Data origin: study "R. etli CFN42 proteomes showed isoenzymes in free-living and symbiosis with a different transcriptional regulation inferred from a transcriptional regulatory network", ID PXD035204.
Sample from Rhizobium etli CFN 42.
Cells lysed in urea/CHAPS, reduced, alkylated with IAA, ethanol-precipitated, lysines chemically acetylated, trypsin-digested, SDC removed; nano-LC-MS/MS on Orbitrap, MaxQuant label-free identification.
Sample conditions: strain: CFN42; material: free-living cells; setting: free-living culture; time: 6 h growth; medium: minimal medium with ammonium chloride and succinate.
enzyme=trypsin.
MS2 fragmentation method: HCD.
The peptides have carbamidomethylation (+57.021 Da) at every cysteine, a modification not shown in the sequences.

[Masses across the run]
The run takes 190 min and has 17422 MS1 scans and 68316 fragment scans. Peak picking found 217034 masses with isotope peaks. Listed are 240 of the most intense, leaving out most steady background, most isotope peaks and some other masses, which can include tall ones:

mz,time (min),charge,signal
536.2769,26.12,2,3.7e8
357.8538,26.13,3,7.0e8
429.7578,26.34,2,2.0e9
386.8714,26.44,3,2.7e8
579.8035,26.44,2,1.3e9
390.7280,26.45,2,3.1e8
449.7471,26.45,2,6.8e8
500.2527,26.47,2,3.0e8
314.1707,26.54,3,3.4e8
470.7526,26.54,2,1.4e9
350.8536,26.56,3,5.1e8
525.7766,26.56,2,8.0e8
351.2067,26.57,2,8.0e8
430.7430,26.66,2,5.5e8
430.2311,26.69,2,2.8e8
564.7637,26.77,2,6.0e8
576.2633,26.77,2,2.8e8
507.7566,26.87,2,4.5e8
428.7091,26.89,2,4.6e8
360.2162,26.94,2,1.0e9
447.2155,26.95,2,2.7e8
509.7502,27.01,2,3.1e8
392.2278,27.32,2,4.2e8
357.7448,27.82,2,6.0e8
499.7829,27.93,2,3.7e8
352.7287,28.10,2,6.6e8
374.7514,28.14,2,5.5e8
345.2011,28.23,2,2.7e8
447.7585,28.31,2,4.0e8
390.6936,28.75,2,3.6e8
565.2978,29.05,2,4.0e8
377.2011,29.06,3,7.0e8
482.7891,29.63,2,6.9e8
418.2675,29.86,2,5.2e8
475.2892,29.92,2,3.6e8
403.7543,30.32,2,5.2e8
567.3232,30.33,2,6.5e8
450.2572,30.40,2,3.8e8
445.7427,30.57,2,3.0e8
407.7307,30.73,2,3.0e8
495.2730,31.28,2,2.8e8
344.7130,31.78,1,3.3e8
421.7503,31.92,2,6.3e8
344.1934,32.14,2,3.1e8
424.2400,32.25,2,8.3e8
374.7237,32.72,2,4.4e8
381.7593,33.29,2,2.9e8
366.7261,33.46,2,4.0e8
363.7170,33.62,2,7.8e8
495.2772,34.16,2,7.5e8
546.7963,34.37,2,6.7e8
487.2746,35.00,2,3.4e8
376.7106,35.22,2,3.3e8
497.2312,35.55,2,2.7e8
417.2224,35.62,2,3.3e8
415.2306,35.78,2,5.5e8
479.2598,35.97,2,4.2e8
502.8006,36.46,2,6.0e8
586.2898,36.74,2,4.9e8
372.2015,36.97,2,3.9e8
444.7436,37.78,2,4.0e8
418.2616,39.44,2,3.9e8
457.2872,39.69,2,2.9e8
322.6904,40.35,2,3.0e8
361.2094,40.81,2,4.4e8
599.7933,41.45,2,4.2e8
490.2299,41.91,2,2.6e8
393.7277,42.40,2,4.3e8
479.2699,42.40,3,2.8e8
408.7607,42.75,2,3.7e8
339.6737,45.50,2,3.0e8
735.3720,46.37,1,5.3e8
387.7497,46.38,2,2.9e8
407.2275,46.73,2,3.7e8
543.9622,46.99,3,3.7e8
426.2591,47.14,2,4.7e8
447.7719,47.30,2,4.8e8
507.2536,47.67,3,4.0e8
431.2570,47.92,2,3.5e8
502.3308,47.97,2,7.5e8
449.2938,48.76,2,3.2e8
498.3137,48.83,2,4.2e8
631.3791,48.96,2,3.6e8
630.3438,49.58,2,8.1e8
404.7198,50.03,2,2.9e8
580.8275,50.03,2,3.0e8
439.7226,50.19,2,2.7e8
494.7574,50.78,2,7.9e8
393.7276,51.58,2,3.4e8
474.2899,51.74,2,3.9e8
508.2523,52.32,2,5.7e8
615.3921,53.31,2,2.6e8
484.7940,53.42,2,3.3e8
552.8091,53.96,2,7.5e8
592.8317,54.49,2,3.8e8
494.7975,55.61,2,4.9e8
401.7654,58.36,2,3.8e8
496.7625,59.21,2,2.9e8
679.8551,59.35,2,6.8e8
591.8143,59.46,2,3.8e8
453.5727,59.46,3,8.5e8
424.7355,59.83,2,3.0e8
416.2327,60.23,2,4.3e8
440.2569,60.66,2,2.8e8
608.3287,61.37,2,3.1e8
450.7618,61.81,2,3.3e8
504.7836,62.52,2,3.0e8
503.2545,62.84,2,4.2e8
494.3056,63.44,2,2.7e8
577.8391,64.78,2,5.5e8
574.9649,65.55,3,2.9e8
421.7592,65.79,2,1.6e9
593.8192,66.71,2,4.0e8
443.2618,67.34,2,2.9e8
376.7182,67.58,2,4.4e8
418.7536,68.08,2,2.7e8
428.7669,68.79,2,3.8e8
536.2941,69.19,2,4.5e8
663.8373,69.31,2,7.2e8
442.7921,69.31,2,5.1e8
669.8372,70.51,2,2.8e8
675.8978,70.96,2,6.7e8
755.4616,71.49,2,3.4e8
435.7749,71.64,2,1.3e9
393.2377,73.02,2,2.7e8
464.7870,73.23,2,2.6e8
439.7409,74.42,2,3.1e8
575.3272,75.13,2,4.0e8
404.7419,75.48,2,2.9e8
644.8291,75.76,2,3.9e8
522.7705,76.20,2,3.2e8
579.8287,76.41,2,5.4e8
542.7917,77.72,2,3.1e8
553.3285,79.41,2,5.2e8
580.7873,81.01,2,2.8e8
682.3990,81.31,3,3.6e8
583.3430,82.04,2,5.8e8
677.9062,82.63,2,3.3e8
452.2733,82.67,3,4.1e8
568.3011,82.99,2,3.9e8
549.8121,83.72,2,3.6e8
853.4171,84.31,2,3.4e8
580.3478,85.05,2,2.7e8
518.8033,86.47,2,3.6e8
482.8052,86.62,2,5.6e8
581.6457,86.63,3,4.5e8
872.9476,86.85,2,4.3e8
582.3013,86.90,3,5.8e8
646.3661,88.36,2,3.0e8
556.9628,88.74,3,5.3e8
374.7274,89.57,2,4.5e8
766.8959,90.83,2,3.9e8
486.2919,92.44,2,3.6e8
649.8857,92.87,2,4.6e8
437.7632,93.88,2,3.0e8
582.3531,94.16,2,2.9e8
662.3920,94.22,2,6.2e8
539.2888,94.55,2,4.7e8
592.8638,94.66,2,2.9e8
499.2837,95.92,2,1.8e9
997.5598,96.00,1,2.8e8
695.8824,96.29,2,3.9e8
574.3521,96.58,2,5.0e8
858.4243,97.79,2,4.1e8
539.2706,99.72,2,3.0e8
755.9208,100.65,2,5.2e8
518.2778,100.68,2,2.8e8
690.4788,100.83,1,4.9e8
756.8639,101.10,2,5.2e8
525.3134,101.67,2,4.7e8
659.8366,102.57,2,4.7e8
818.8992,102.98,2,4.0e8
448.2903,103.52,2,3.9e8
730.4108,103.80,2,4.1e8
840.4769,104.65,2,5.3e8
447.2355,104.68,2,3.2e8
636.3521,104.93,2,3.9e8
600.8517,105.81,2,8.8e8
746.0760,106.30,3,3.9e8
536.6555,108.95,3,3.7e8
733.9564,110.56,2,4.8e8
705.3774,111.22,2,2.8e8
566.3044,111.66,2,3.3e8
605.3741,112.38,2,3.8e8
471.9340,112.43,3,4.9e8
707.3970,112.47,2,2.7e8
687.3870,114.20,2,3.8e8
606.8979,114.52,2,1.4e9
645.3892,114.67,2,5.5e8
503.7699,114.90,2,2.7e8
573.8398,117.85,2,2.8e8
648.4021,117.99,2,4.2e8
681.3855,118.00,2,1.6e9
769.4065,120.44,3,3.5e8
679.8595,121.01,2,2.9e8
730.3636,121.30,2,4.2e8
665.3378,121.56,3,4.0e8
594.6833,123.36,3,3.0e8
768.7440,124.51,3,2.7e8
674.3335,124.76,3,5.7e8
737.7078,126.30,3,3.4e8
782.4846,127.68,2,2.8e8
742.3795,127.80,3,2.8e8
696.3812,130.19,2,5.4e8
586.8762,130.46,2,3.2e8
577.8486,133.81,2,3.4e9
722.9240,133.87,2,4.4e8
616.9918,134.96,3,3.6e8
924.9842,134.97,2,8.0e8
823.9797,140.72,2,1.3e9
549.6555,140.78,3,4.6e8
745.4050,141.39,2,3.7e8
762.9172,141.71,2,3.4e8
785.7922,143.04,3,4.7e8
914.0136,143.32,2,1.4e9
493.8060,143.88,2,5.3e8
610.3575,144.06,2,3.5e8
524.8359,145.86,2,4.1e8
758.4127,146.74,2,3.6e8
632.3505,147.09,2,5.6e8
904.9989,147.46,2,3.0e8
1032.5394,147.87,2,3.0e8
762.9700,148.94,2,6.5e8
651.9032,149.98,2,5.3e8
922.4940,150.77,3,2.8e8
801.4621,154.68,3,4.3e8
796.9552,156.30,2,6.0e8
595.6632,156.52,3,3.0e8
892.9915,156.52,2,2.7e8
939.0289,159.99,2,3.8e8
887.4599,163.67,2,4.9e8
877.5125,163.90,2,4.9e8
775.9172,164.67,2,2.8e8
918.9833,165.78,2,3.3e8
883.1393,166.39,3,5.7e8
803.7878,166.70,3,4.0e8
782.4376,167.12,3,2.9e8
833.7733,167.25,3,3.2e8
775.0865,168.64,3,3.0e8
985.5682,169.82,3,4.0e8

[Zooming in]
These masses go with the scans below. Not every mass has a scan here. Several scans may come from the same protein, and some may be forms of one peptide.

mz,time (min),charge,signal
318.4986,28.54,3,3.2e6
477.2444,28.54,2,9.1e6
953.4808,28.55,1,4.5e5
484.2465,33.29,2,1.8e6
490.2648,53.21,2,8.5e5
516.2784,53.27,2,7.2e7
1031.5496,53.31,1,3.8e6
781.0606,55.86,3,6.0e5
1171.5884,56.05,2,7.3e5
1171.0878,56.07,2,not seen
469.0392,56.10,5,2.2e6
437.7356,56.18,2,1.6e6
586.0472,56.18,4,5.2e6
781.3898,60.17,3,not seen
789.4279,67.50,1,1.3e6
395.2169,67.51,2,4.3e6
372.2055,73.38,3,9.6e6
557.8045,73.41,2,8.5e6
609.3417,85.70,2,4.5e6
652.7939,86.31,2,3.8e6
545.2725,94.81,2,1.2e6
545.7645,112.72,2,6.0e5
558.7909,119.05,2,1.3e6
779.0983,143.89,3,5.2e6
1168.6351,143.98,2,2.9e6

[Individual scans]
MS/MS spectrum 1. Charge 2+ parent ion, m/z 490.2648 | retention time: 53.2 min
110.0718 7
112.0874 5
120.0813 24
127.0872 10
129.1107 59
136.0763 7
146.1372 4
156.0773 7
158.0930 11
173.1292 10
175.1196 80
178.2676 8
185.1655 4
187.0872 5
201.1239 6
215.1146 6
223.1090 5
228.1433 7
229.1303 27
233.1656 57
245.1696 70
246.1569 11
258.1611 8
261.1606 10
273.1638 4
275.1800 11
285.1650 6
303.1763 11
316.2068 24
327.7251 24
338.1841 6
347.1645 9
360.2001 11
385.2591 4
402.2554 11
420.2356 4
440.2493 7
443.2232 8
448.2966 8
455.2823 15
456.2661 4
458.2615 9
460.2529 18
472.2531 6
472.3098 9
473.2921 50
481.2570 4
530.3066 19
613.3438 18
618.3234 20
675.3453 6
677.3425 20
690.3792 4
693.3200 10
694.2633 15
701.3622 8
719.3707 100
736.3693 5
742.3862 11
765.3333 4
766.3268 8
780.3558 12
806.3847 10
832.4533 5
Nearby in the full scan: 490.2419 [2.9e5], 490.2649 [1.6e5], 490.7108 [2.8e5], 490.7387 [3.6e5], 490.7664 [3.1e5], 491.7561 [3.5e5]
Ions assigned: 112.0874 (imm(R-NH3)), 120.0813 (imm(F)), 158.0930 (y1-NH3), 175.1196 (y1), 233.1656 (a2), 261.1606 (b2), 443.2232 (y4-NH3), 460.2529 (y4), 481.2570 (precursor-H2O++), 618.3234 (y6), 701.3622 (y7-H2O), 719.3707 (y7), 832.4533 (y8)
Potential peptides:
1. FITGTPSTR, probability 75%
2. FLTGDASLR, probability 10%
More than one peptide fits the precursor and some of the fragments.
Source protein: Acetyltransferase protein (RHE_CH01522, Q2KA11), if the peptide is right

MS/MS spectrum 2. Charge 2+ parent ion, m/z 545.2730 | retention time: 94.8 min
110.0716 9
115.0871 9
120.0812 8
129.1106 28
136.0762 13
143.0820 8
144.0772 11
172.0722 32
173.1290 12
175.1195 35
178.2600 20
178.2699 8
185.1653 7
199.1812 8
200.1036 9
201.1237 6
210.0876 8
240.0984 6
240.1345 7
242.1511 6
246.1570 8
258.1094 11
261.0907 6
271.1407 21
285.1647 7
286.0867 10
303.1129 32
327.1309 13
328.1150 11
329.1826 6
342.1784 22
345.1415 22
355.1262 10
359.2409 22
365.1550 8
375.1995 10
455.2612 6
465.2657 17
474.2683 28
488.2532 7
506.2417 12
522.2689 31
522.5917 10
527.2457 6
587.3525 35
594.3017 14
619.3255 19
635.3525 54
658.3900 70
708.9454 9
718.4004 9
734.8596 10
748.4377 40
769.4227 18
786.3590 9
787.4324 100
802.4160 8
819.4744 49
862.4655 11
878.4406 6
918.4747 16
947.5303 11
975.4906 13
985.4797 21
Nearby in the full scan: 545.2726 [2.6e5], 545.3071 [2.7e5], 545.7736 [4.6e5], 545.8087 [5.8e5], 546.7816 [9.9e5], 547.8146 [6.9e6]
Ions assigned: 144.0772 (a2), 172.0722 (b2), 175.1195 (y1), 246.1570 (y2), 286.0867 (b3-NH3), 303.1129 (b3), 359.2409 (y3), 474.2683 (y4), 488.2532 (y9++), 587.3525 (y5), 658.3900 (y6), 769.4227 (y7-H2O), 787.4324 (y7), 918.4747 (y8), 975.4906 (y9)
Potential peptides:
1. NGMEALDLAR, probability 99%
Source protein: Two-component response regulator protein (celR1, Q2K9Q5)
Further peaks fit a co-eluting peptide: AAQAILFAER/2 at m/z 545.31, with 143.0820 (b2), 271.1407 (b3), 342.1784 (b4), 375.1995 (y3), 455.2612 (b5), 522.2689 (y4), 635.3525 (y5), 748.4377 (y6), 819.4744 (y7), 947.5303 (y8)

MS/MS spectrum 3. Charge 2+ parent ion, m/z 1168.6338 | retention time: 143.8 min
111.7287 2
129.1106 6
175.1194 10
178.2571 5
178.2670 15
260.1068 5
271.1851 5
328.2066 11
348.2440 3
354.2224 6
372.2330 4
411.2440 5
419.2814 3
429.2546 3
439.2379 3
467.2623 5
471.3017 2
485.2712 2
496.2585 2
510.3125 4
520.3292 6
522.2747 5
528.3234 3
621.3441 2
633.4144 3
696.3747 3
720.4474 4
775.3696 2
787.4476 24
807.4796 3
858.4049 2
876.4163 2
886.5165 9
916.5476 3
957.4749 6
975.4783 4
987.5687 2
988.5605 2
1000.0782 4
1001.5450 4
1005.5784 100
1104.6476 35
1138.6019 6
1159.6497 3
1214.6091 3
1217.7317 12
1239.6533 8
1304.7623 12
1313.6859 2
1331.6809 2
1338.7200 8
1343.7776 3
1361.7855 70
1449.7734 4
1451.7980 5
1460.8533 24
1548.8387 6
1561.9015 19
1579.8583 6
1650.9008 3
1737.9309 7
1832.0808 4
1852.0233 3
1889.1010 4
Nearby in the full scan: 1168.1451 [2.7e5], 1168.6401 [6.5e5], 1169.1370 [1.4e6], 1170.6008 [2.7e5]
Ions assigned: 175.1194 (y1), 467.2623 (b6-H2O), 485.2712 (b6), 787.4476 (y7), 886.5165 (y8), 1001.5450 (y9), 1138.6019 (y10), 1239.6533 (y11), 1338.7200 (y12), 1449.7734 (b16), 1451.7980 (y13), 1548.8387 (b17), 1579.8583 (y15), 1650.9008 (y16), 1737.9309 (y17)
Potential peptides:
1. IGAGSVISAGAIVTHDVPPGVVYR picked at isotope +1, probability 90%
Source protein: Probable acetyltransferase protein (RHE_CH00750, Q2KC72)

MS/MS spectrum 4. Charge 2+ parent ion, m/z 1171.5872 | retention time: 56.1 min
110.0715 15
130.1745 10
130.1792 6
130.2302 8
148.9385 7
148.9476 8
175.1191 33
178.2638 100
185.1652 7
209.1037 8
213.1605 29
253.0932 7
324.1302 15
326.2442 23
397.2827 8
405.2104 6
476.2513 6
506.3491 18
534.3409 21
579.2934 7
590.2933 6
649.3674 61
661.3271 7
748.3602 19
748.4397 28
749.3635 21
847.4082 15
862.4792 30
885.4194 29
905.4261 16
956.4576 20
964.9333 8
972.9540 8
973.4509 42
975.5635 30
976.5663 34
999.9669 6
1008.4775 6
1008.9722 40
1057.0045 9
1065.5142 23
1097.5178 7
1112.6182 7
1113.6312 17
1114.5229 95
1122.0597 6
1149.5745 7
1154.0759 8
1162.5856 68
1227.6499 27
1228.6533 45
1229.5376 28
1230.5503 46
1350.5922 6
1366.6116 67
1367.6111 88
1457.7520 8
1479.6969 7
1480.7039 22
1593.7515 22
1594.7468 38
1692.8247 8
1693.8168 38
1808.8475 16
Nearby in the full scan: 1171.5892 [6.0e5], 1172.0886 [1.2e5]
Ions assigned: 110.0715 (imm(H)), 175.1191 (y1), 185.1652 (a2), 209.1037 (int(AH)), 213.1605 (b2), 253.0932 (int(HD)), 324.1302 (int(AHD)), 326.2442 (b3), 397.2827 (b4), 405.2104 (y3), 476.2513 (y4), 506.3491 (a5), 534.3409 (b5), 590.2933 (y5), 649.3674 (b6), 661.3271 (y6), 748.3602 (y7), 748.4397 (b7), 749.3635 (y7 isotope), 862.4792 (b8), 885.4194 (y8), 956.4576 (y9), 972.9540 (y18++), 973.4509 (y18++ isotope), 975.5635 (b9), 976.5663 (b9 isotope), 1008.4775 (y19++), 1008.9722 (y19++ isotope), 1112.6182 (b10), 1113.6312 (b10 isotope), 1114.5229 (y11), 1162.5856 (precursor-NH3++), 1227.6499 (b11), 1228.6533 (b11 isotope), 1366.6116 (y13), 1367.6111 (y13 isotope), 1479.6969 (y14), 1480.7039 (y14 isotope), 1593.7515 (y15), 1594.7468 (y15 isotope)
Potential peptides:
1. VLIAHDVNIHDGTAHSANATER picked at isotope +1, probability 99%
Source protein: Probable acetyltransferase protein (RHE_CH00750, Q2KC72)

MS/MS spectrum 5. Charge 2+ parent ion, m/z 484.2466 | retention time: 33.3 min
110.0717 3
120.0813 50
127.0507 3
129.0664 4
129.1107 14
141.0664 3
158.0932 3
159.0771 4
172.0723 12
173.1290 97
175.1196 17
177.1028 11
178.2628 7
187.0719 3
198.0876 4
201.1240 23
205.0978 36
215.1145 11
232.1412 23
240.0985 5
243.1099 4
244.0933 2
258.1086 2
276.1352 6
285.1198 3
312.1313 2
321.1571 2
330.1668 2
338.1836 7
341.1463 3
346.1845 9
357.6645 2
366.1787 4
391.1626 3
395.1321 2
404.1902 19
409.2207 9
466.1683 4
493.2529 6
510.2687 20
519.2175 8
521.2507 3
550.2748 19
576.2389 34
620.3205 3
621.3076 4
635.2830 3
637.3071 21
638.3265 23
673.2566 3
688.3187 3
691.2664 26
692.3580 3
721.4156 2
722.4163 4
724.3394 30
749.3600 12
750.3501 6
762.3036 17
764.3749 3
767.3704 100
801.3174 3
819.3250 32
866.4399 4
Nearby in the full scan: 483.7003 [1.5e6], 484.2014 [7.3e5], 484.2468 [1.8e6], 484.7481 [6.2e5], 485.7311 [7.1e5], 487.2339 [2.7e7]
Ions assigned: 158.0932 (y1-NH3), 173.1290 (a2), 175.1196 (y1), 201.1240 (b2), 240.0985 (int(EQ-H2O)), 258.1086 (int(EQ)), 321.1571 (y2-NH3), 330.1668 (b3), 338.1836 (y2), 409.2207 (y3), 510.2687 (y4), 620.3205 (y5-H2O), 621.3076 (y5-NH3), 638.3265 (y5), 749.3600 (y6-H2O), 750.3501 (y6-NH3), 767.3704 (y6), 866.4399 (y7)
Potential peptides:
1. TVEQTAYR, probability 99%
Source protein: Probable transcriptional regulator protein, GntR family (RHE_PF00306, Q2JYZ0)
Further peaks fit a co-eluting peptide: FGADGDGDGR/2 at m/z 483.70, with 205.0978 (b2), 232.1412 (y2), 276.1352 (b3), 391.1626 (b4), 404.1902 (y4), 519.2175 (y5), 576.2389 (y6), 691.2664 (y7), 762.3036 (y8), 819.3250 (y9)

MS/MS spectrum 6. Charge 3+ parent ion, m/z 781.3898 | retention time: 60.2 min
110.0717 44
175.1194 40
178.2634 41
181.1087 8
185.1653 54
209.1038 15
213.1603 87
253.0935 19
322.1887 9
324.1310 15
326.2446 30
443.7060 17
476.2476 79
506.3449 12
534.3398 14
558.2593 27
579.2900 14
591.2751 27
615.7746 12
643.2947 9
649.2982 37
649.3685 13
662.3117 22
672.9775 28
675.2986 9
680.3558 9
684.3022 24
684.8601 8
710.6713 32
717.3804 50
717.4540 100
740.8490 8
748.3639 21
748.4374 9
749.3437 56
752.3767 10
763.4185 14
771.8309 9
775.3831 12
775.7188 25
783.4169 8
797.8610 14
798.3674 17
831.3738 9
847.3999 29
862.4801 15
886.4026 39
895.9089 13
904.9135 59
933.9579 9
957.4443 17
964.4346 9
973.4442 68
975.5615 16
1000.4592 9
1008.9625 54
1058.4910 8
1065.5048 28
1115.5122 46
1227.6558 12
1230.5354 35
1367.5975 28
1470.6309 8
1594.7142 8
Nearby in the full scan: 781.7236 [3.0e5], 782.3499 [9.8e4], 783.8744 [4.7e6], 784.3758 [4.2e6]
Ions assigned: 110.0717 (imm(H)), 175.1194 (y1), 181.1087 (int(AH-CO)), 185.1653 (a2), 209.1038 (int(AH)), 213.1603 (b2), 253.0935 (int(HD)), 322.1887 (int(IAH)), 324.1310 (int(AHD)), 326.2446 (b3), 443.7060 (y8++), 476.2476 (y4), 506.3449 (a5), 534.3398 (b5), 558.2593 (y11++), 591.2751 (y5), 615.7746 (y12++), 649.3685 (b6), 662.3117 (y6), 672.9775 (y19+++), 675.2986 (y13-H2O++), 684.3022 (y13++), 710.6713 (y20+++), 740.8490 (y14++), 748.3639 (y21+++), 748.4374 (b7), 749.3437 (y7), 775.3831 (precursor-H2O+++), 775.7188 (precursor-NH3+++), 797.8610 (y15++), 798.3674 (y15++ isotope), 847.3999 (y16++), 862.4801 (b8), 886.4026 (y8), 895.9089 (y17-H2O++), 904.9135 (y17++), 933.9579 (b18++), 957.4443 (y9), 964.4346 (y18-H2O++), 973.4442 (y18++), 975.5615 (b9), 1008.9625 (y19++), 1058.4910 (y10), 1065.5048 (y20++), 1115.5122 (y11), 1227.6558 (b11), 1230.5354 (y12), 1367.5975 (y13), 1594.7142 (y15)
Potential peptides:
1. VLIAHDVNIHDGTAHSAN(deam)ATER, probability 99%
Source protein: Probable acetyltransferase protein (RHE_CH00750, Q2KC72)

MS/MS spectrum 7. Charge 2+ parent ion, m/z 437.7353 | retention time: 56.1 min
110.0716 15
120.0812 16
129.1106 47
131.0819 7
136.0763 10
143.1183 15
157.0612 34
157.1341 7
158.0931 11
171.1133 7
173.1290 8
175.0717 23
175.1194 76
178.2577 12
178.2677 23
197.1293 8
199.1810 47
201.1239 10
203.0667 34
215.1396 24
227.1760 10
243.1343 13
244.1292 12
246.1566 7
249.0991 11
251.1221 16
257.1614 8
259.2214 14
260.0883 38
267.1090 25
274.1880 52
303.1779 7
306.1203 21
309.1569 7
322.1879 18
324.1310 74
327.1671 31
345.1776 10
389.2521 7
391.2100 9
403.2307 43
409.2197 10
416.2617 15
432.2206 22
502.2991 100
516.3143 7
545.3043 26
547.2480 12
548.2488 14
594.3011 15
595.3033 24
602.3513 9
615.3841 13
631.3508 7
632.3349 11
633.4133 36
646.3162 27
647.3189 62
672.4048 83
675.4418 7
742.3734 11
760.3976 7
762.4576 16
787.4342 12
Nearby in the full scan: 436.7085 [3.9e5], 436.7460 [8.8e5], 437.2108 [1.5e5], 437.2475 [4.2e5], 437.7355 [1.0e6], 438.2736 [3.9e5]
Ions assigned: 158.0931 (y1-NH3), 175.0717 (a2), 175.1194 (y1), 203.0667 (b2), 257.1614 (y2-NH3), 260.0883 (b3), 274.1880 (y2), 403.2307 (y3), 502.2991 (y4), 615.3841 (y5), 672.4048 (y6), 787.4342 (y7)
Potential peptides:
1. SDGLVEVR, probability 99%
Source protein: Probable transcriptional regulator protein, GntR family (RHE_PF00306, Q2JYZ0)

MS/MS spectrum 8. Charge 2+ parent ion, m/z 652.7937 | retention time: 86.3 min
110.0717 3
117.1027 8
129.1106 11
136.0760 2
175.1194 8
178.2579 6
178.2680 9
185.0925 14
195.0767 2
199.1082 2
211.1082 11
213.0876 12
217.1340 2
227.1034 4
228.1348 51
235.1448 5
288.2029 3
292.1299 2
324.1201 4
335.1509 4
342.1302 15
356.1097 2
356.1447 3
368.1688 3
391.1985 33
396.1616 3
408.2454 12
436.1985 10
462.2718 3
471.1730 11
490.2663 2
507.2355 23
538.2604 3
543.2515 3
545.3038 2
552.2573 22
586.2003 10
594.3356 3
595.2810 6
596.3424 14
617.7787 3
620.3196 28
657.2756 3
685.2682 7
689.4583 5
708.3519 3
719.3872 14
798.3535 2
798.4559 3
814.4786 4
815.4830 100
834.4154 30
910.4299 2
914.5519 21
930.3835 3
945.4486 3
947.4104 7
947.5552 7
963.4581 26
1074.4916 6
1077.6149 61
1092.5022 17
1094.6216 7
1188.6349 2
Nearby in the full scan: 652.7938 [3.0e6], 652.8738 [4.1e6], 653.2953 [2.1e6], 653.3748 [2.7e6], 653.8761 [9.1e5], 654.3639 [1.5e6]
Ions assigned: 175.1194 (y1), 185.0925 (a2), 195.0767 (b2-H2O), 213.0876 (b2), 324.1201 (b3-H2O), 335.1509 (y2), 342.1302 (b3), 356.1447 (int(PEE)), 436.1985 (y3), 471.1730 (b4), 507.2355 (y4), 586.2003 (b5), 595.2810 (y10++), 620.3196 (y5), 657.2756 (a6), 685.2682 (b6), 719.3872 (y6), 798.3535 (b7), 834.4154 (y7), 945.4486 (y8-H2O), 963.4581 (y8), 1074.4916 (y9-H2O), 1092.5022 (y9)
Potential peptides:
1. DPEEDVLATCR, probability 99%
Source protein: Probable oxidoreductase protein, aldo/keto reductase family (RHE_CH00266, Q2KDJ7)

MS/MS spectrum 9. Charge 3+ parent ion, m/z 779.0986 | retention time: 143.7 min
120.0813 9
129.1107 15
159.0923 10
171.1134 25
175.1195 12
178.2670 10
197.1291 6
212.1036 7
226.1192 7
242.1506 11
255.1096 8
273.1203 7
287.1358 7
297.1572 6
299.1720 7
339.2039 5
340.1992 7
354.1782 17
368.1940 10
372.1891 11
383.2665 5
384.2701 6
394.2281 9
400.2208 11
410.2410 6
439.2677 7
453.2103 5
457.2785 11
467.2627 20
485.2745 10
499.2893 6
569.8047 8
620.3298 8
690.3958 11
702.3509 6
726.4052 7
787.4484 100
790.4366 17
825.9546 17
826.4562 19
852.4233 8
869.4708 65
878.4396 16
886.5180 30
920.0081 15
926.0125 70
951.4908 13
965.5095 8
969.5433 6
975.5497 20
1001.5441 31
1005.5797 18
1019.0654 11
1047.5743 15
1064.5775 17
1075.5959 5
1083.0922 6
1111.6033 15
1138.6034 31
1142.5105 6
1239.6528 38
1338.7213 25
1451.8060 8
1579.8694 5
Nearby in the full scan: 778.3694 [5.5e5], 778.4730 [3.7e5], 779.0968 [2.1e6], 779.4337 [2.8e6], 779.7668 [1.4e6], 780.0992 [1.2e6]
Ions assigned: 171.1134 (b2), 175.1195 (y1), 197.1291 (int(VP)), 242.1506 (b3), 273.1203 (int(GAGS)), 287.1358 (int(SAGA)), 299.1720 (b4), 368.1940 (b5-H2O), 394.2281 (y7++), 453.2103 (int(VTHD)), 457.2785 (a6), 467.2627 (b6-H2O), 485.2745 (b6), 569.8047 (y10++), 620.3298 (y11++), 690.3958 (y6), 726.4052 (y13++), 787.4484 (y7), 790.4366 (y15++), 825.9546 (y16++), 826.4562 (y16++ isotope), 869.4708 (y17++), 886.5180 (y8), 926.0125 (y18++), 975.5497 (y19++), 1001.5441 (y9), 1019.0654 (y20++), 1047.5743 (y21++), 1083.0922 (y22++), 1111.6033 (y23++), 1138.6034 (y10), 1239.6528 (y11), 1338.7213 (y12), 1451.8060 (y13), 1579.8694 (y15)
Potential peptides:
1. IGAGSVISAGAIVTHDVPPGVVYR, probability 99%
Source protein: Probable acetyltransferase protein (RHE_CH00750, Q2KC72)

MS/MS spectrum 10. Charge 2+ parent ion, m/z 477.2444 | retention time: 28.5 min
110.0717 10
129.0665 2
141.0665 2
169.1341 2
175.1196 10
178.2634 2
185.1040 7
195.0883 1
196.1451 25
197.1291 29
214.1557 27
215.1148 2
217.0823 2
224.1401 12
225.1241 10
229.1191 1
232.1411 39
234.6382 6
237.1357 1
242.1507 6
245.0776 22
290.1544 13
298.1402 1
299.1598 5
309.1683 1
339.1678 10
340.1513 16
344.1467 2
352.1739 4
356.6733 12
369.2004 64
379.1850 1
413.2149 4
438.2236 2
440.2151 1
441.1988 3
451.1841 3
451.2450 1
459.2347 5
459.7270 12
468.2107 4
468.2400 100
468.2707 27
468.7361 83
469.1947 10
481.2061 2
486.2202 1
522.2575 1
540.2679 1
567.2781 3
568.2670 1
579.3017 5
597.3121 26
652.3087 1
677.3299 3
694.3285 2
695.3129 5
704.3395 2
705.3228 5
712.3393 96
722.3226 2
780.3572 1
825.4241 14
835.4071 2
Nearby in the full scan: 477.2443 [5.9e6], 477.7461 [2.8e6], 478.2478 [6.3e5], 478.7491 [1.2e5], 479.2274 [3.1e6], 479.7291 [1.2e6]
Ions assigned: 110.0717 (imm(H)), 175.1196 (y1), 195.0883 (int(HG)), 214.1557 (a2), 215.1148 (y2-NH3), 217.0823 (int(DE-CO)), 224.1401 (b2-H2O), 225.1241 (b2-NH3), 229.1191 (int(LD)), 232.1411 (y2), 234.6382 (y4++), 237.1357 (int(VH)), 242.1507 (b2), 245.0776 (int(DE)), 290.1544 (y5-H2O++), 299.1598 (y5++), 339.1678 (b3-H2O), 340.1513 (b3-NH3), 344.1467 (int(DEV)), 352.1739 (y3-NH3), 356.6733 (y6++), 369.2004 (y3), 413.2149 (y7++), 451.2450 (y4-NH3), 468.2107 (b4-H2O), 468.2400 (precursor-H2O++), 468.2707 (y4), 468.7361 (precursor-NH3++), 469.1947 (b4-NH3), 481.2061 (int(DEVH)), 486.2202 (b4), 567.2781 (b5-H2O), 568.2670 (b5-NH3), 579.3017 (y5-H2O), 597.3121 (y5), 694.3285 (y6-H2O), 695.3129 (y6-NH3), 704.3395 (b6-H2O), 705.3228 (b6-NH3), 712.3393 (y6), 825.4241 (y7)
Potential peptides:
1. QLDEVHGR, probability 99%
Source protein: Probable acetyltransferase protein (RHE_CH00750, Q2KC72)

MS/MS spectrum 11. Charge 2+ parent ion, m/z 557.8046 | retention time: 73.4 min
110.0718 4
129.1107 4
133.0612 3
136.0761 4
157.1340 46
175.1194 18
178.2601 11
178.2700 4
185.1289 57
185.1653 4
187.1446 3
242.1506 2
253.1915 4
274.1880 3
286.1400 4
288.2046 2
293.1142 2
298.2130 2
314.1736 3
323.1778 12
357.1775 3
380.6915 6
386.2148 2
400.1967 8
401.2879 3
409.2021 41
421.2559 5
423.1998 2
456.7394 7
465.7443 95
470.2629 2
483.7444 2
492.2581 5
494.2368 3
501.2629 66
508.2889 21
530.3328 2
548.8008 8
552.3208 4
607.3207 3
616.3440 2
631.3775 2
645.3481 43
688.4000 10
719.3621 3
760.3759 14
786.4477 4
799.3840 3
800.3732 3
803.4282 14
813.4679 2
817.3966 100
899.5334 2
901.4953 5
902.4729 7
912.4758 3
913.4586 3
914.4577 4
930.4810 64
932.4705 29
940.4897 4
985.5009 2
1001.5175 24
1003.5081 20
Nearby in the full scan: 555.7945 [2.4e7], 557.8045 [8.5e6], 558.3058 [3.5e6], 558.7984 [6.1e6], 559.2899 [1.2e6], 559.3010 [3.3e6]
Ions assigned: 110.0718 (imm(H)), 157.1340 (a2), 175.1194 (y1), 185.1289 (b2), 242.1506 (int(AIG)), 274.1880 (y2), 286.1400 (int(IGD)), 298.2130 (b3), 314.1736 (y5-H2O++), 323.1778 (y5++), 357.1775 (int(AIGD)), 380.6915 (y6++), 400.1967 (y7-H2O++), 409.2021 (y7++), 421.2559 (y3), 423.1998 (int(IGDH)), 456.7394 (y8-H2O++), 465.7443 (y8++), 470.2629 (b5), 492.2581 (y9-H2O++), 501.2629 (y9++), 508.2889 (y4), 548.8008 (precursor-H2O++), 607.3207 (b6), 645.3481 (y5), 760.3759 (y6), 799.3840 (y7-H2O), 800.3732 (y7-NH3), 817.3966 (y7), 912.4758 (y8-H2O), 913.4586 (y8-NH3), 930.4810 (y8), 940.4897 (b9), 1001.5175 (y9)
Potential peptides:
1. IAIGDHSFVR, probability 99%
Source protein: Probable acetyltransferase protein (RHE_CH00750, Q2KC72)
Further peaks fit a co-eluting peptide: IAEDGTEIIR/2 at m/z 558.80, with 288.2046 (y2), 401.2879 (y3), 530.3328 (y4), 631.3775 (y5), 688.4000 (y6), 803.4282 (y7), 932.4705 (y8), 1003.5081 (y9)

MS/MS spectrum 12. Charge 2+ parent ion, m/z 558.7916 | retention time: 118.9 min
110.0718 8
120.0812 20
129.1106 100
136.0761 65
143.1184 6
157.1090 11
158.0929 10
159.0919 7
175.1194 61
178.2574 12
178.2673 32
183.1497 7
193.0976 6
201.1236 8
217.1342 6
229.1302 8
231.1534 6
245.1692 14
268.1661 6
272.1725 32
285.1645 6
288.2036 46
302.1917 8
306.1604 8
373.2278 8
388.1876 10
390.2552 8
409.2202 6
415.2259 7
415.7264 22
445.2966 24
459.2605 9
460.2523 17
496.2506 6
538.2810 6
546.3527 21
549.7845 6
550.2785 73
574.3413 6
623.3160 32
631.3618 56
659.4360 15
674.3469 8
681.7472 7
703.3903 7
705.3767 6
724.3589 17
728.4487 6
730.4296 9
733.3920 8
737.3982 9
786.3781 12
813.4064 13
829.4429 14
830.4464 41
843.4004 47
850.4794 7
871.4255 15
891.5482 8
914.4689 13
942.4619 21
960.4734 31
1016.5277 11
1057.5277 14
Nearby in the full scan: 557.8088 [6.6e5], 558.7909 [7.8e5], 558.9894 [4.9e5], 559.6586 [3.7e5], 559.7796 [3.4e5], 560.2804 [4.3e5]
Ions assigned: 120.0812 (imm(F)), 157.1090 (y1-H2O), 158.0929 (y1-NH3), 159.0919 (imm(W)), 175.1194 (y1), 229.1302 (y2-NH3), 538.2810 (b4), 549.7845 (precursor-H2O++), 550.2785 (precursor-NH3++), 724.3589 (b5), 813.4064 (y6), 871.4255 (b6), 914.4689 (a7), 942.4619 (b7), 960.4734 (y7)
Potential peptides:
1. RFFSWFAR, probability 99%
Source protein: Probable acetyltransferase protein (RHE_CH00750, Q2KC72)

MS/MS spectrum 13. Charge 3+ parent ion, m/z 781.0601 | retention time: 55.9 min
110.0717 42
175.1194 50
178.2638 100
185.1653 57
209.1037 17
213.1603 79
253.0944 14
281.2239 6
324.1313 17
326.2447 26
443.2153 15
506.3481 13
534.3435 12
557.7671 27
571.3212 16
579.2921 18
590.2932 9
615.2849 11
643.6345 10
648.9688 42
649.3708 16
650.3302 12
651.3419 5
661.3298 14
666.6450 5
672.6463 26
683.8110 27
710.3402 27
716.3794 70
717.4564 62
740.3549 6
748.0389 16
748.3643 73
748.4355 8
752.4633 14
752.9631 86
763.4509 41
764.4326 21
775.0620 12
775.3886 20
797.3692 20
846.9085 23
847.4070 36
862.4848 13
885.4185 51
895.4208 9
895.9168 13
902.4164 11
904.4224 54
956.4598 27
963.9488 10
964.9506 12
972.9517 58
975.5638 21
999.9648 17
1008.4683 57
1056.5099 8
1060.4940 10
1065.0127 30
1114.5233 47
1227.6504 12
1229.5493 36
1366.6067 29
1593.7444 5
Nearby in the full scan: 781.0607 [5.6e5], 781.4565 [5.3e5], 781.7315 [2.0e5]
Relative to scan 6, the neutral mass is about 0.99 Da lighter. Recurring here: that scan's b3, b5, b6, b7, b8, b9, b11 and y1. Shifted by that mass, divided by the ion's charge: that scan's y5 to 590.2932, y6 to 661.3298, y7 to 748.3643, y8 to 885.4185, y8++ to 443.2153.
Ions assigned: 110.0717 (imm(H)), 175.1194 (y1), 185.1653 (a2), 209.1037 (int(AH)), 213.1603 (b2), 253.0944 (int(HD)), 324.1313 (int(AHD)), 326.2447 (b3), 443.2153 (y8++), 506.3481 (a5), 534.3435 (b5), 557.7671 (y11++), 590.2932 (y5), 615.2849 (y12++), 649.3708 (b6), 661.3298 (y6), 672.6463 (y19+++), 683.8110 (y13++), 710.3402 (y20+++), 740.3549 (y14++), 748.0389 (y21+++), 748.3643 (y7), 748.4355 (b7), 775.0620 (precursor-H2O+++), 775.3886 (precursor-NH3+++), 797.3692 (y15++), 846.9085 (y16++), 847.4070 (y16++ isotope), 862.4848 (b8), 885.4185 (y8), 895.4208 (y17-H2O++), 895.9168 (y17-NH3++), 904.4224 (y17++), 956.4598 (y9), 963.9488 (y18-H2O++), 972.9517 (y18++), 975.5638 (b9), 999.9648 (y19-NH3++), 1008.4683 (y19++), 1056.5099 (y20-NH3++), 1065.0127 (y20++), 1114.5233 (y11), 1227.6504 (b11), 1229.5493 (y12), 1366.6067 (y13), 1593.7444 (y15)
Potential peptides:
1. VLIAHDVNIHDGTAHSANATER, probability 99%
Source protein: Probable acetyltransferase protein (RHE_CH00750, Q2KC72)

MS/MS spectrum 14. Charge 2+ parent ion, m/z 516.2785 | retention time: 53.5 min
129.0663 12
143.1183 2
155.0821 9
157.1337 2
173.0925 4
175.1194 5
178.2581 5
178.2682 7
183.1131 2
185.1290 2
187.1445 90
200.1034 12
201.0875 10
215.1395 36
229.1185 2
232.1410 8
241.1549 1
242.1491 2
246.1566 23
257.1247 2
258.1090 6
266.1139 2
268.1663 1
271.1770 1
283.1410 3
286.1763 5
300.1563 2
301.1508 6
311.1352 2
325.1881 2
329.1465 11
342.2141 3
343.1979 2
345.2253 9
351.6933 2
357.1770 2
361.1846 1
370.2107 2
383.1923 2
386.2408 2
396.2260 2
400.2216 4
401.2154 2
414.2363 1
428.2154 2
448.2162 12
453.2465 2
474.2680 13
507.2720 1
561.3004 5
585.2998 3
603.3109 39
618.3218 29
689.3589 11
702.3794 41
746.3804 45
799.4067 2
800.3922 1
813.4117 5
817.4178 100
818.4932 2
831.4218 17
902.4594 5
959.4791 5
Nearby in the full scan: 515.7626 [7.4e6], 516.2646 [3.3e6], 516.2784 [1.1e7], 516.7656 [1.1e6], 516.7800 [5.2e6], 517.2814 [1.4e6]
Ions assigned: 157.1337 (int(LA-CO)), 175.1194 (y1), 185.1290 (int(LA)), 187.1445 (a2), 215.1395 (b2), 242.1491 (int(LAG)), 246.1566 (y2), 257.1247 (int(AGAG)), 268.1663 (b3-H2O), 286.1763 (b3), 301.1508 (y6-NH3++), 325.1881 (b4-H2O), 343.1979 (b4), 361.1846 (y3), 386.2408 (a5), 396.2260 (b5-H2O), 414.2363 (b5), 448.2162 (y4), 453.2465 (b6-H2O), 507.2720 (precursor-H2O++), 561.3004 (y5), 618.3218 (y6), 689.3589 (y7), 746.3804 (y8), 799.4067 (y9-H2O), 800.3922 (y9-NH3), 817.4178 (y9)
Potential peptides:
1. TLAGAGISDAR, probability 99%
Source protein: Enoyl-[acyl-carrier-protein] reductase [NADH] (fabI1, Q2KE02)
Further peaks fit a co-eluting peptide: AGAEVEELGR/2 at m/z 515.76, with 129.0663 (b2), 200.1034 (b3), 232.1410 (y2), 329.1465 (b4), 345.2253 (y3), 428.2154 (b5), 474.2680 (y4), 603.3109 (y5), 702.3794 (y6), 831.4218 (y7), 902.4594 (y8), 959.4791 (y9)

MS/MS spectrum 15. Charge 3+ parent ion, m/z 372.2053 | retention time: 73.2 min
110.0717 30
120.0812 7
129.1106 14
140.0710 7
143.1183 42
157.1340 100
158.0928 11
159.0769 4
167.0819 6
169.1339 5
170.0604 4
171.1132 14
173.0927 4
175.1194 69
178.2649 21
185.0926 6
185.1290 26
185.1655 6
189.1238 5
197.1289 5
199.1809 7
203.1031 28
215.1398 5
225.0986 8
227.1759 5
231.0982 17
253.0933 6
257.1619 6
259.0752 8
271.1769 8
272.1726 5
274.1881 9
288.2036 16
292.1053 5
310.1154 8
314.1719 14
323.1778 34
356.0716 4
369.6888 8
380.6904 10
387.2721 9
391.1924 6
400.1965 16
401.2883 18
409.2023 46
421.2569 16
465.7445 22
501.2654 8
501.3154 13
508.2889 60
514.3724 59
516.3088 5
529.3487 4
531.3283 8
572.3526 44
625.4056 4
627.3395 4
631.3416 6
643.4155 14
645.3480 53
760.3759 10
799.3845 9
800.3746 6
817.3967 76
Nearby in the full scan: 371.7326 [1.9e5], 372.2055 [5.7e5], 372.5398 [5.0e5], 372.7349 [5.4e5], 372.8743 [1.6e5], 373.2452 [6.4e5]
Same neutral mass as scan 11, at another charge and at about the same time. Shared peaks include that scan's y5, y5++, y6, y6++, y7, y7++, y8++ and y9++.
Ions assigned: 110.0717 (imm(H)), 120.0812 (imm(F)), 143.1183 (int(IG-CO)), 157.1340 (a2), 158.0928 (y1-NH3), 171.1132 (int(IG)), 175.1194 (y1), 185.1290 (b2), 225.0986 (int(HS)), 253.0933 (int(DH)), 257.1619 (y2-NH3), 274.1881 (y2), 310.1154 (int(GDH)), 314.1719 (y5-H2O++), 323.1778 (y5++), 380.6904 (y6++), 400.1965 (y7-H2O++), 409.2023 (y7++), 421.2569 (y3), 465.7445 (y8++), 501.2654 (y9++), 508.2889 (y4), 627.3395 (y5-H2O), 645.3480 (y5), 760.3759 (y6), 799.3845 (y7-H2O), 800.3746 (y7-NH3), 817.3967 (y7)
Potential peptides:
1. IAIGDHSFVR, probability 99%
Source protein: Probable acetyltransferase protein (RHE_CH00750, Q2KC72)

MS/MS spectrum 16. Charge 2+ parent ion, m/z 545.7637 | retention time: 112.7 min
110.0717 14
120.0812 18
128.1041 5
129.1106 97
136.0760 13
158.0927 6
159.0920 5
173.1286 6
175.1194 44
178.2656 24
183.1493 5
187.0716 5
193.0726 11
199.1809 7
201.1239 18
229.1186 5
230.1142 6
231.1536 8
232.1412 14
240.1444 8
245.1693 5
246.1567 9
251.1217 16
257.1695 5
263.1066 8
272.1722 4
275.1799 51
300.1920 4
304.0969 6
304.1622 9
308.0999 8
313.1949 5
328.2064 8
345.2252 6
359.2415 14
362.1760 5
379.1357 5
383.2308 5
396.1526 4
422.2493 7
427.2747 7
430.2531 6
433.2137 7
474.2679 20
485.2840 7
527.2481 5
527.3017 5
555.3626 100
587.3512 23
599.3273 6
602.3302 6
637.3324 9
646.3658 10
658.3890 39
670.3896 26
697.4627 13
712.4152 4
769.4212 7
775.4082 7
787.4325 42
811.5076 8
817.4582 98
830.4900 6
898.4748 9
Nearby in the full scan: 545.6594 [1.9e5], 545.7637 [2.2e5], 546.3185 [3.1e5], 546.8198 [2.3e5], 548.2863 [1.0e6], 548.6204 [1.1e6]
Relative to scan 2, this peptide measures about 0.98 Da heavier. Shared peaks include that scan's y1, y2, y3, y4, y5, y6 and y7. Shifted by that mass: that scan's b3 to 304.0969.
Ions assigned: 158.0927 (y1-NH3), 175.1194 (y1), 246.1567 (y2), 304.0969 (b3), 359.2415 (y3), 474.2679 (y4), 587.3512 (y5), 658.3890 (y6), 769.4212 (y7-H2O), 787.4325 (y7)
Potential peptides:
1. N(deam)GMEALDLAR, probability 95%
Source protein: Two-component response regulator protein (celR1, Q2K9Q5)

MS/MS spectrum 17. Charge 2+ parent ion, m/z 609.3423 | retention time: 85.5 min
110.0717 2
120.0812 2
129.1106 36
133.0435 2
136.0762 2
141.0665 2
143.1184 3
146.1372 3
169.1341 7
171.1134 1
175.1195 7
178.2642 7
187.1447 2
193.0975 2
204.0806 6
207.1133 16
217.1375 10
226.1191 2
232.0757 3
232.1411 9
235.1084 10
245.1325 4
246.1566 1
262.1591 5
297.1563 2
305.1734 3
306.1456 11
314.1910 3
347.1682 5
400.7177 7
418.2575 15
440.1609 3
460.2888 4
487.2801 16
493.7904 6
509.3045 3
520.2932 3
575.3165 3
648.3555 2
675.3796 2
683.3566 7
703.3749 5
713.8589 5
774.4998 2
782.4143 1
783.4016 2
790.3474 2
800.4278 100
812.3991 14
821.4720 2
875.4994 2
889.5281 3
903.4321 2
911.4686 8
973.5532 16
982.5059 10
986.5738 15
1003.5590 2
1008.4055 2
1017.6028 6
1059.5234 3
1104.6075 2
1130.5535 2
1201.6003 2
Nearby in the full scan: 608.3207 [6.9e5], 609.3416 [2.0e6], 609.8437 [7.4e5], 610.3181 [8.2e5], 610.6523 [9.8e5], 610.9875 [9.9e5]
Ions assigned: -
Potential peptides: unassigned

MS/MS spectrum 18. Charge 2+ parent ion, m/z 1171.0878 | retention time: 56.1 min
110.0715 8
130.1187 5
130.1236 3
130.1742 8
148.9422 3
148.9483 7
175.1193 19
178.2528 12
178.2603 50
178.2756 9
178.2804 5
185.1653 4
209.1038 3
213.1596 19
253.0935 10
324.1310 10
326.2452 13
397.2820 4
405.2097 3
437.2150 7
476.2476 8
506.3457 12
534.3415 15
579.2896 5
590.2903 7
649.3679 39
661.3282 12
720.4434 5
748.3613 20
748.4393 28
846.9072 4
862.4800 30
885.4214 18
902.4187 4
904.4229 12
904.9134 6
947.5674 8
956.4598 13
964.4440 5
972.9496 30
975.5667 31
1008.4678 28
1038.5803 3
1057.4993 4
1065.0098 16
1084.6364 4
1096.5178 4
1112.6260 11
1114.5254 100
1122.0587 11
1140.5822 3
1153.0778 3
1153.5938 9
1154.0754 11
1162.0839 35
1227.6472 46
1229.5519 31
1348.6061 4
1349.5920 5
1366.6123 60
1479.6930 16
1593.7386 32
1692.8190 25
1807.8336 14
Same neutral mass as scan 13, at another charge and at about the same time. Shared peaks include scan 13's y12, y13, y15, y16++, y17++, y18++, y19++ and y20++.
Ions assigned: 110.0715 (imm(H)), 175.1193 (y1), 185.1653 (a2), 209.1038 (int(AH)), 213.1596 (b2), 253.0935 (int(HD)), 324.1310 (int(AHD)), 326.2452 (b3), 397.2820 (b4), 405.2097 (y3), 437.2150 (int(IAHD)), 476.2476 (y4), 506.3457 (a5), 534.3415 (b5), 590.2903 (y5), 649.3679 (b6), 661.3282 (y6), 720.4434 (a7), 748.3613 (y7), 748.4393 (b7), 846.9072 (y16++), 862.4800 (b8), 885.4214 (y8), 904.4229 (y17++), 947.5674 (a9), 956.4598 (y9), 964.4440 (y18-NH3++), 972.9496 (y18++), 975.5667 (b9), 1008.4678 (y19++), 1057.4993 (y10), 1065.0098 (y20++), 1096.5178 (y11-H2O), 1112.6260 (b10), 1114.5254 (y11), 1162.0839 (precursor-H2O++), 1227.6472 (b11), 1229.5519 (y12), 1348.6061 (y13-H2O), 1349.5920 (y13-NH3), 1366.6123 (y13), 1479.6930 (y14), 1593.7386 (y15), 1692.8190 (y16), 1807.8336 (y17)
Potential peptides:
1. VLIAHDVNIHDGTAHSANATER, probability 99%
Source protein: Probable acetyltransferase protein (RHE_CH00750, Q2KC72)

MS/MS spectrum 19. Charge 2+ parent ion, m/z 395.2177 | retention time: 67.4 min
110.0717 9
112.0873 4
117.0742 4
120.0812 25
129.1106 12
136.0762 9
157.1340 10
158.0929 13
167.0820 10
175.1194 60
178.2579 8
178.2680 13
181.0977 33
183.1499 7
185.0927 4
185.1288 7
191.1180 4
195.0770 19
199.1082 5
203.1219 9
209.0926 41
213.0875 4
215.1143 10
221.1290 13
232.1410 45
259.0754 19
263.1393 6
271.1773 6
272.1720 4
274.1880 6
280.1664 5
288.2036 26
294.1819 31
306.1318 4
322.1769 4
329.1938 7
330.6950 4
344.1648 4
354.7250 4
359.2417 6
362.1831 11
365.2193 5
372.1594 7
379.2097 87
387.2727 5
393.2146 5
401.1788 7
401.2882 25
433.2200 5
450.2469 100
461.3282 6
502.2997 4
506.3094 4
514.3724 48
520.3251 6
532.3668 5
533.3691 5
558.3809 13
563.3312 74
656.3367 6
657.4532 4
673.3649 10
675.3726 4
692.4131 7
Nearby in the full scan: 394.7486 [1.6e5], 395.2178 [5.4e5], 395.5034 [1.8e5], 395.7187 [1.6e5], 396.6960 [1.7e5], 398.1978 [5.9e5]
Ions assigned: 112.0873 (imm(R-NH3)), 120.0812 (imm(F)), 157.1340 (int(LA-CO)), 158.0929 (y1-NH3), 175.1194 (y1), 185.1288 (int(LA)), 199.1082 (a2), 209.0926 (b2-H2O), 215.1143 (y2-NH3), 232.1410 (y2), 322.1769 (b3-H2O), 330.6950 (y6++), 362.1831 (y3-NH3), 379.2097 (y3), 393.2146 (b4-H2O), 433.2200 (y4-NH3), 450.2469 (y4), 563.3312 (y5)
Potential peptides:
1. EPLAFGR, probability 90%

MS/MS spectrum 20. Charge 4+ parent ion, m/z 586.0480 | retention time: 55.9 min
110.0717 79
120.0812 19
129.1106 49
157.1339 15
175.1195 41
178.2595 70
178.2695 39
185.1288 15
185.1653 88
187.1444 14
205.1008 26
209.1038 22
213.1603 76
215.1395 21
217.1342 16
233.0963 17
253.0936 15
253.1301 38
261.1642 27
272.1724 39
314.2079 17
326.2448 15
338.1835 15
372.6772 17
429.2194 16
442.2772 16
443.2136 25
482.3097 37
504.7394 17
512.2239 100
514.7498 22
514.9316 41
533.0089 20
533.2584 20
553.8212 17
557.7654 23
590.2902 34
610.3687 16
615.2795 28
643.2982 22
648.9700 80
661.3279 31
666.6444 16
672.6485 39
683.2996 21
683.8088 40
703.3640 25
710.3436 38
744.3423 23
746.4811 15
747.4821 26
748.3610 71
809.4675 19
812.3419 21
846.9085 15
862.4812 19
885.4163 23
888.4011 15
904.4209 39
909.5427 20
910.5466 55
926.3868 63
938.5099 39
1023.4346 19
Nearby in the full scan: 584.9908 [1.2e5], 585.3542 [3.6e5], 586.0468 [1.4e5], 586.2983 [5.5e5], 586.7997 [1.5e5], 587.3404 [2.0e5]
Same neutral mass as scan 18, at another charge and at about the same time. The peaks in common include that scan's b8, y1, y5, y6, y7, y8, y16++ and y17++.
Ions assigned: 110.0717 (imm(H)), 175.1195 (y1), 185.1653 (a2), 213.1603 (b2), 326.2448 (b3), 443.2136 (y8++), 504.7394 (y19++++), 533.0089 (y20++++), 533.2584 (y20++++ isotope), 557.7654 (y11++), 590.2902 (y5), 615.2795 (y12++), 648.9700 (y18+++), 661.3279 (y6), 672.6485 (y19+++), 683.8088 (y13++), 710.3436 (y20+++), 748.3610 (y7), 846.9085 (y16++), 862.4812 (b8), 885.4163 (y8), 904.4209 (y17++)
Potential peptides:
1. VLIAHDVNIHDGTAHSANATER, probability 99%
Source protein: Probable acetyltransferase protein (RHE_CH00750, Q2KC72)

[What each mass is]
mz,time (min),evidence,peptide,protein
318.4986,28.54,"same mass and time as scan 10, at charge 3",QLDEVHGR,Probable acetyltransferase protein (Q2KC72)
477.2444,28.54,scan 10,QLDEVHGR,Probable acetyltransferase protein (Q2KC72)
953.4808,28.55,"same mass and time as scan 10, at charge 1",QLDEVHGR,Probable acetyltransferase protein (Q2KC72)
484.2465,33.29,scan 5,TVEQTAYR,"Probable transcriptional regulator protein, GntR family (Q2JYZ0)"
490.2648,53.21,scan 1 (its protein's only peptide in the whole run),FITGTPSTR (uncertain),"Acetyltransferase protein (Q2KA11), if the peptide is right (rests on one peptide)"
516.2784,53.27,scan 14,TLAGAGISDAR,fabI1
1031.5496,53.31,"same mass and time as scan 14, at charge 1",TLAGAGISDAR,fabI1
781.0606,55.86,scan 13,VLIAHDVNIHDGTAHSANATER,Probable acetyltransferase protein (Q2KC72)
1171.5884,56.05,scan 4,VLIAHDVNIHDGTAHSANATER picked at isotope +1,Probable acetyltransferase protein (Q2KC72)
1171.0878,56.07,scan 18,VLIAHDVNIHDGTAHSANATER,Probable acetyltransferase protein (Q2KC72)
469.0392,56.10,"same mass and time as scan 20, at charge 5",VLIAHDVNIHDGTAHSANATER,Probable acetyltransferase protein (Q2KC72)
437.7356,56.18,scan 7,SDGLVEVR,"Probable transcriptional regulator protein, GntR family (Q2JYZ0)"
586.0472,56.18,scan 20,VLIAHDVNIHDGTAHSANATER,Probable acetyltransferase protein (Q2KC72)
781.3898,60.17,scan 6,VLIAHDVNIHDGTAHSAN(deam)ATER,Probable acetyltransferase protein (Q2KC72)
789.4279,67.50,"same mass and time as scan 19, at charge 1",EPLAFGR,-
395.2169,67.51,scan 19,EPLAFGR,-
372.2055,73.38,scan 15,IAIGDHSFVR,Probable acetyltransferase protein (Q2KC72)
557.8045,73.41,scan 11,IAIGDHSFVR,Probable acetyltransferase protein (Q2KC72)
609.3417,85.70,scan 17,no label,-
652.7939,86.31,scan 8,DPEEDVLATCR,"Probable oxidoreductase protein, aldo/keto reductase family (Q2KDJ7)"
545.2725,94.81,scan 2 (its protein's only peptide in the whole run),NGMEALDLAR,celR1 (rests on one peptide)
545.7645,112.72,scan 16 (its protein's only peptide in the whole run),N(deam)GMEALDLAR,celR1 (rests on one peptide)
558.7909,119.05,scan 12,RFFSWFAR,Probable acetyltransferase protein (Q2KC72)
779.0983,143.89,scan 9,IGAGSVISAGAIVTHDVPPGVVYR,Probable acetyltransferase protein (Q2KC72)
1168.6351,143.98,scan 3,IGAGSVISAGAIVTHDVPPGVVYR picked at isotope +1,Probable acetyltransferase protein (Q2KC72)

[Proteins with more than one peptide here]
- Scans 3, 4, 6, 9, 10, 11, 12, 13, 15, 18 and 20: 5 peptides of Probable acetyltransferase protein (RHE_CH00750, Q2KC72). These scans cover residues 8-23, 54-63, 101-122 and 169-192 of its 203 residues.
- Scans 5 and 7: 2 peptides of Probable transcriptional regulator protein, GntR family (RHE_PF00306, Q2JYZ0). These scans cover residues 64-71 and 188-195 of its 244 residues.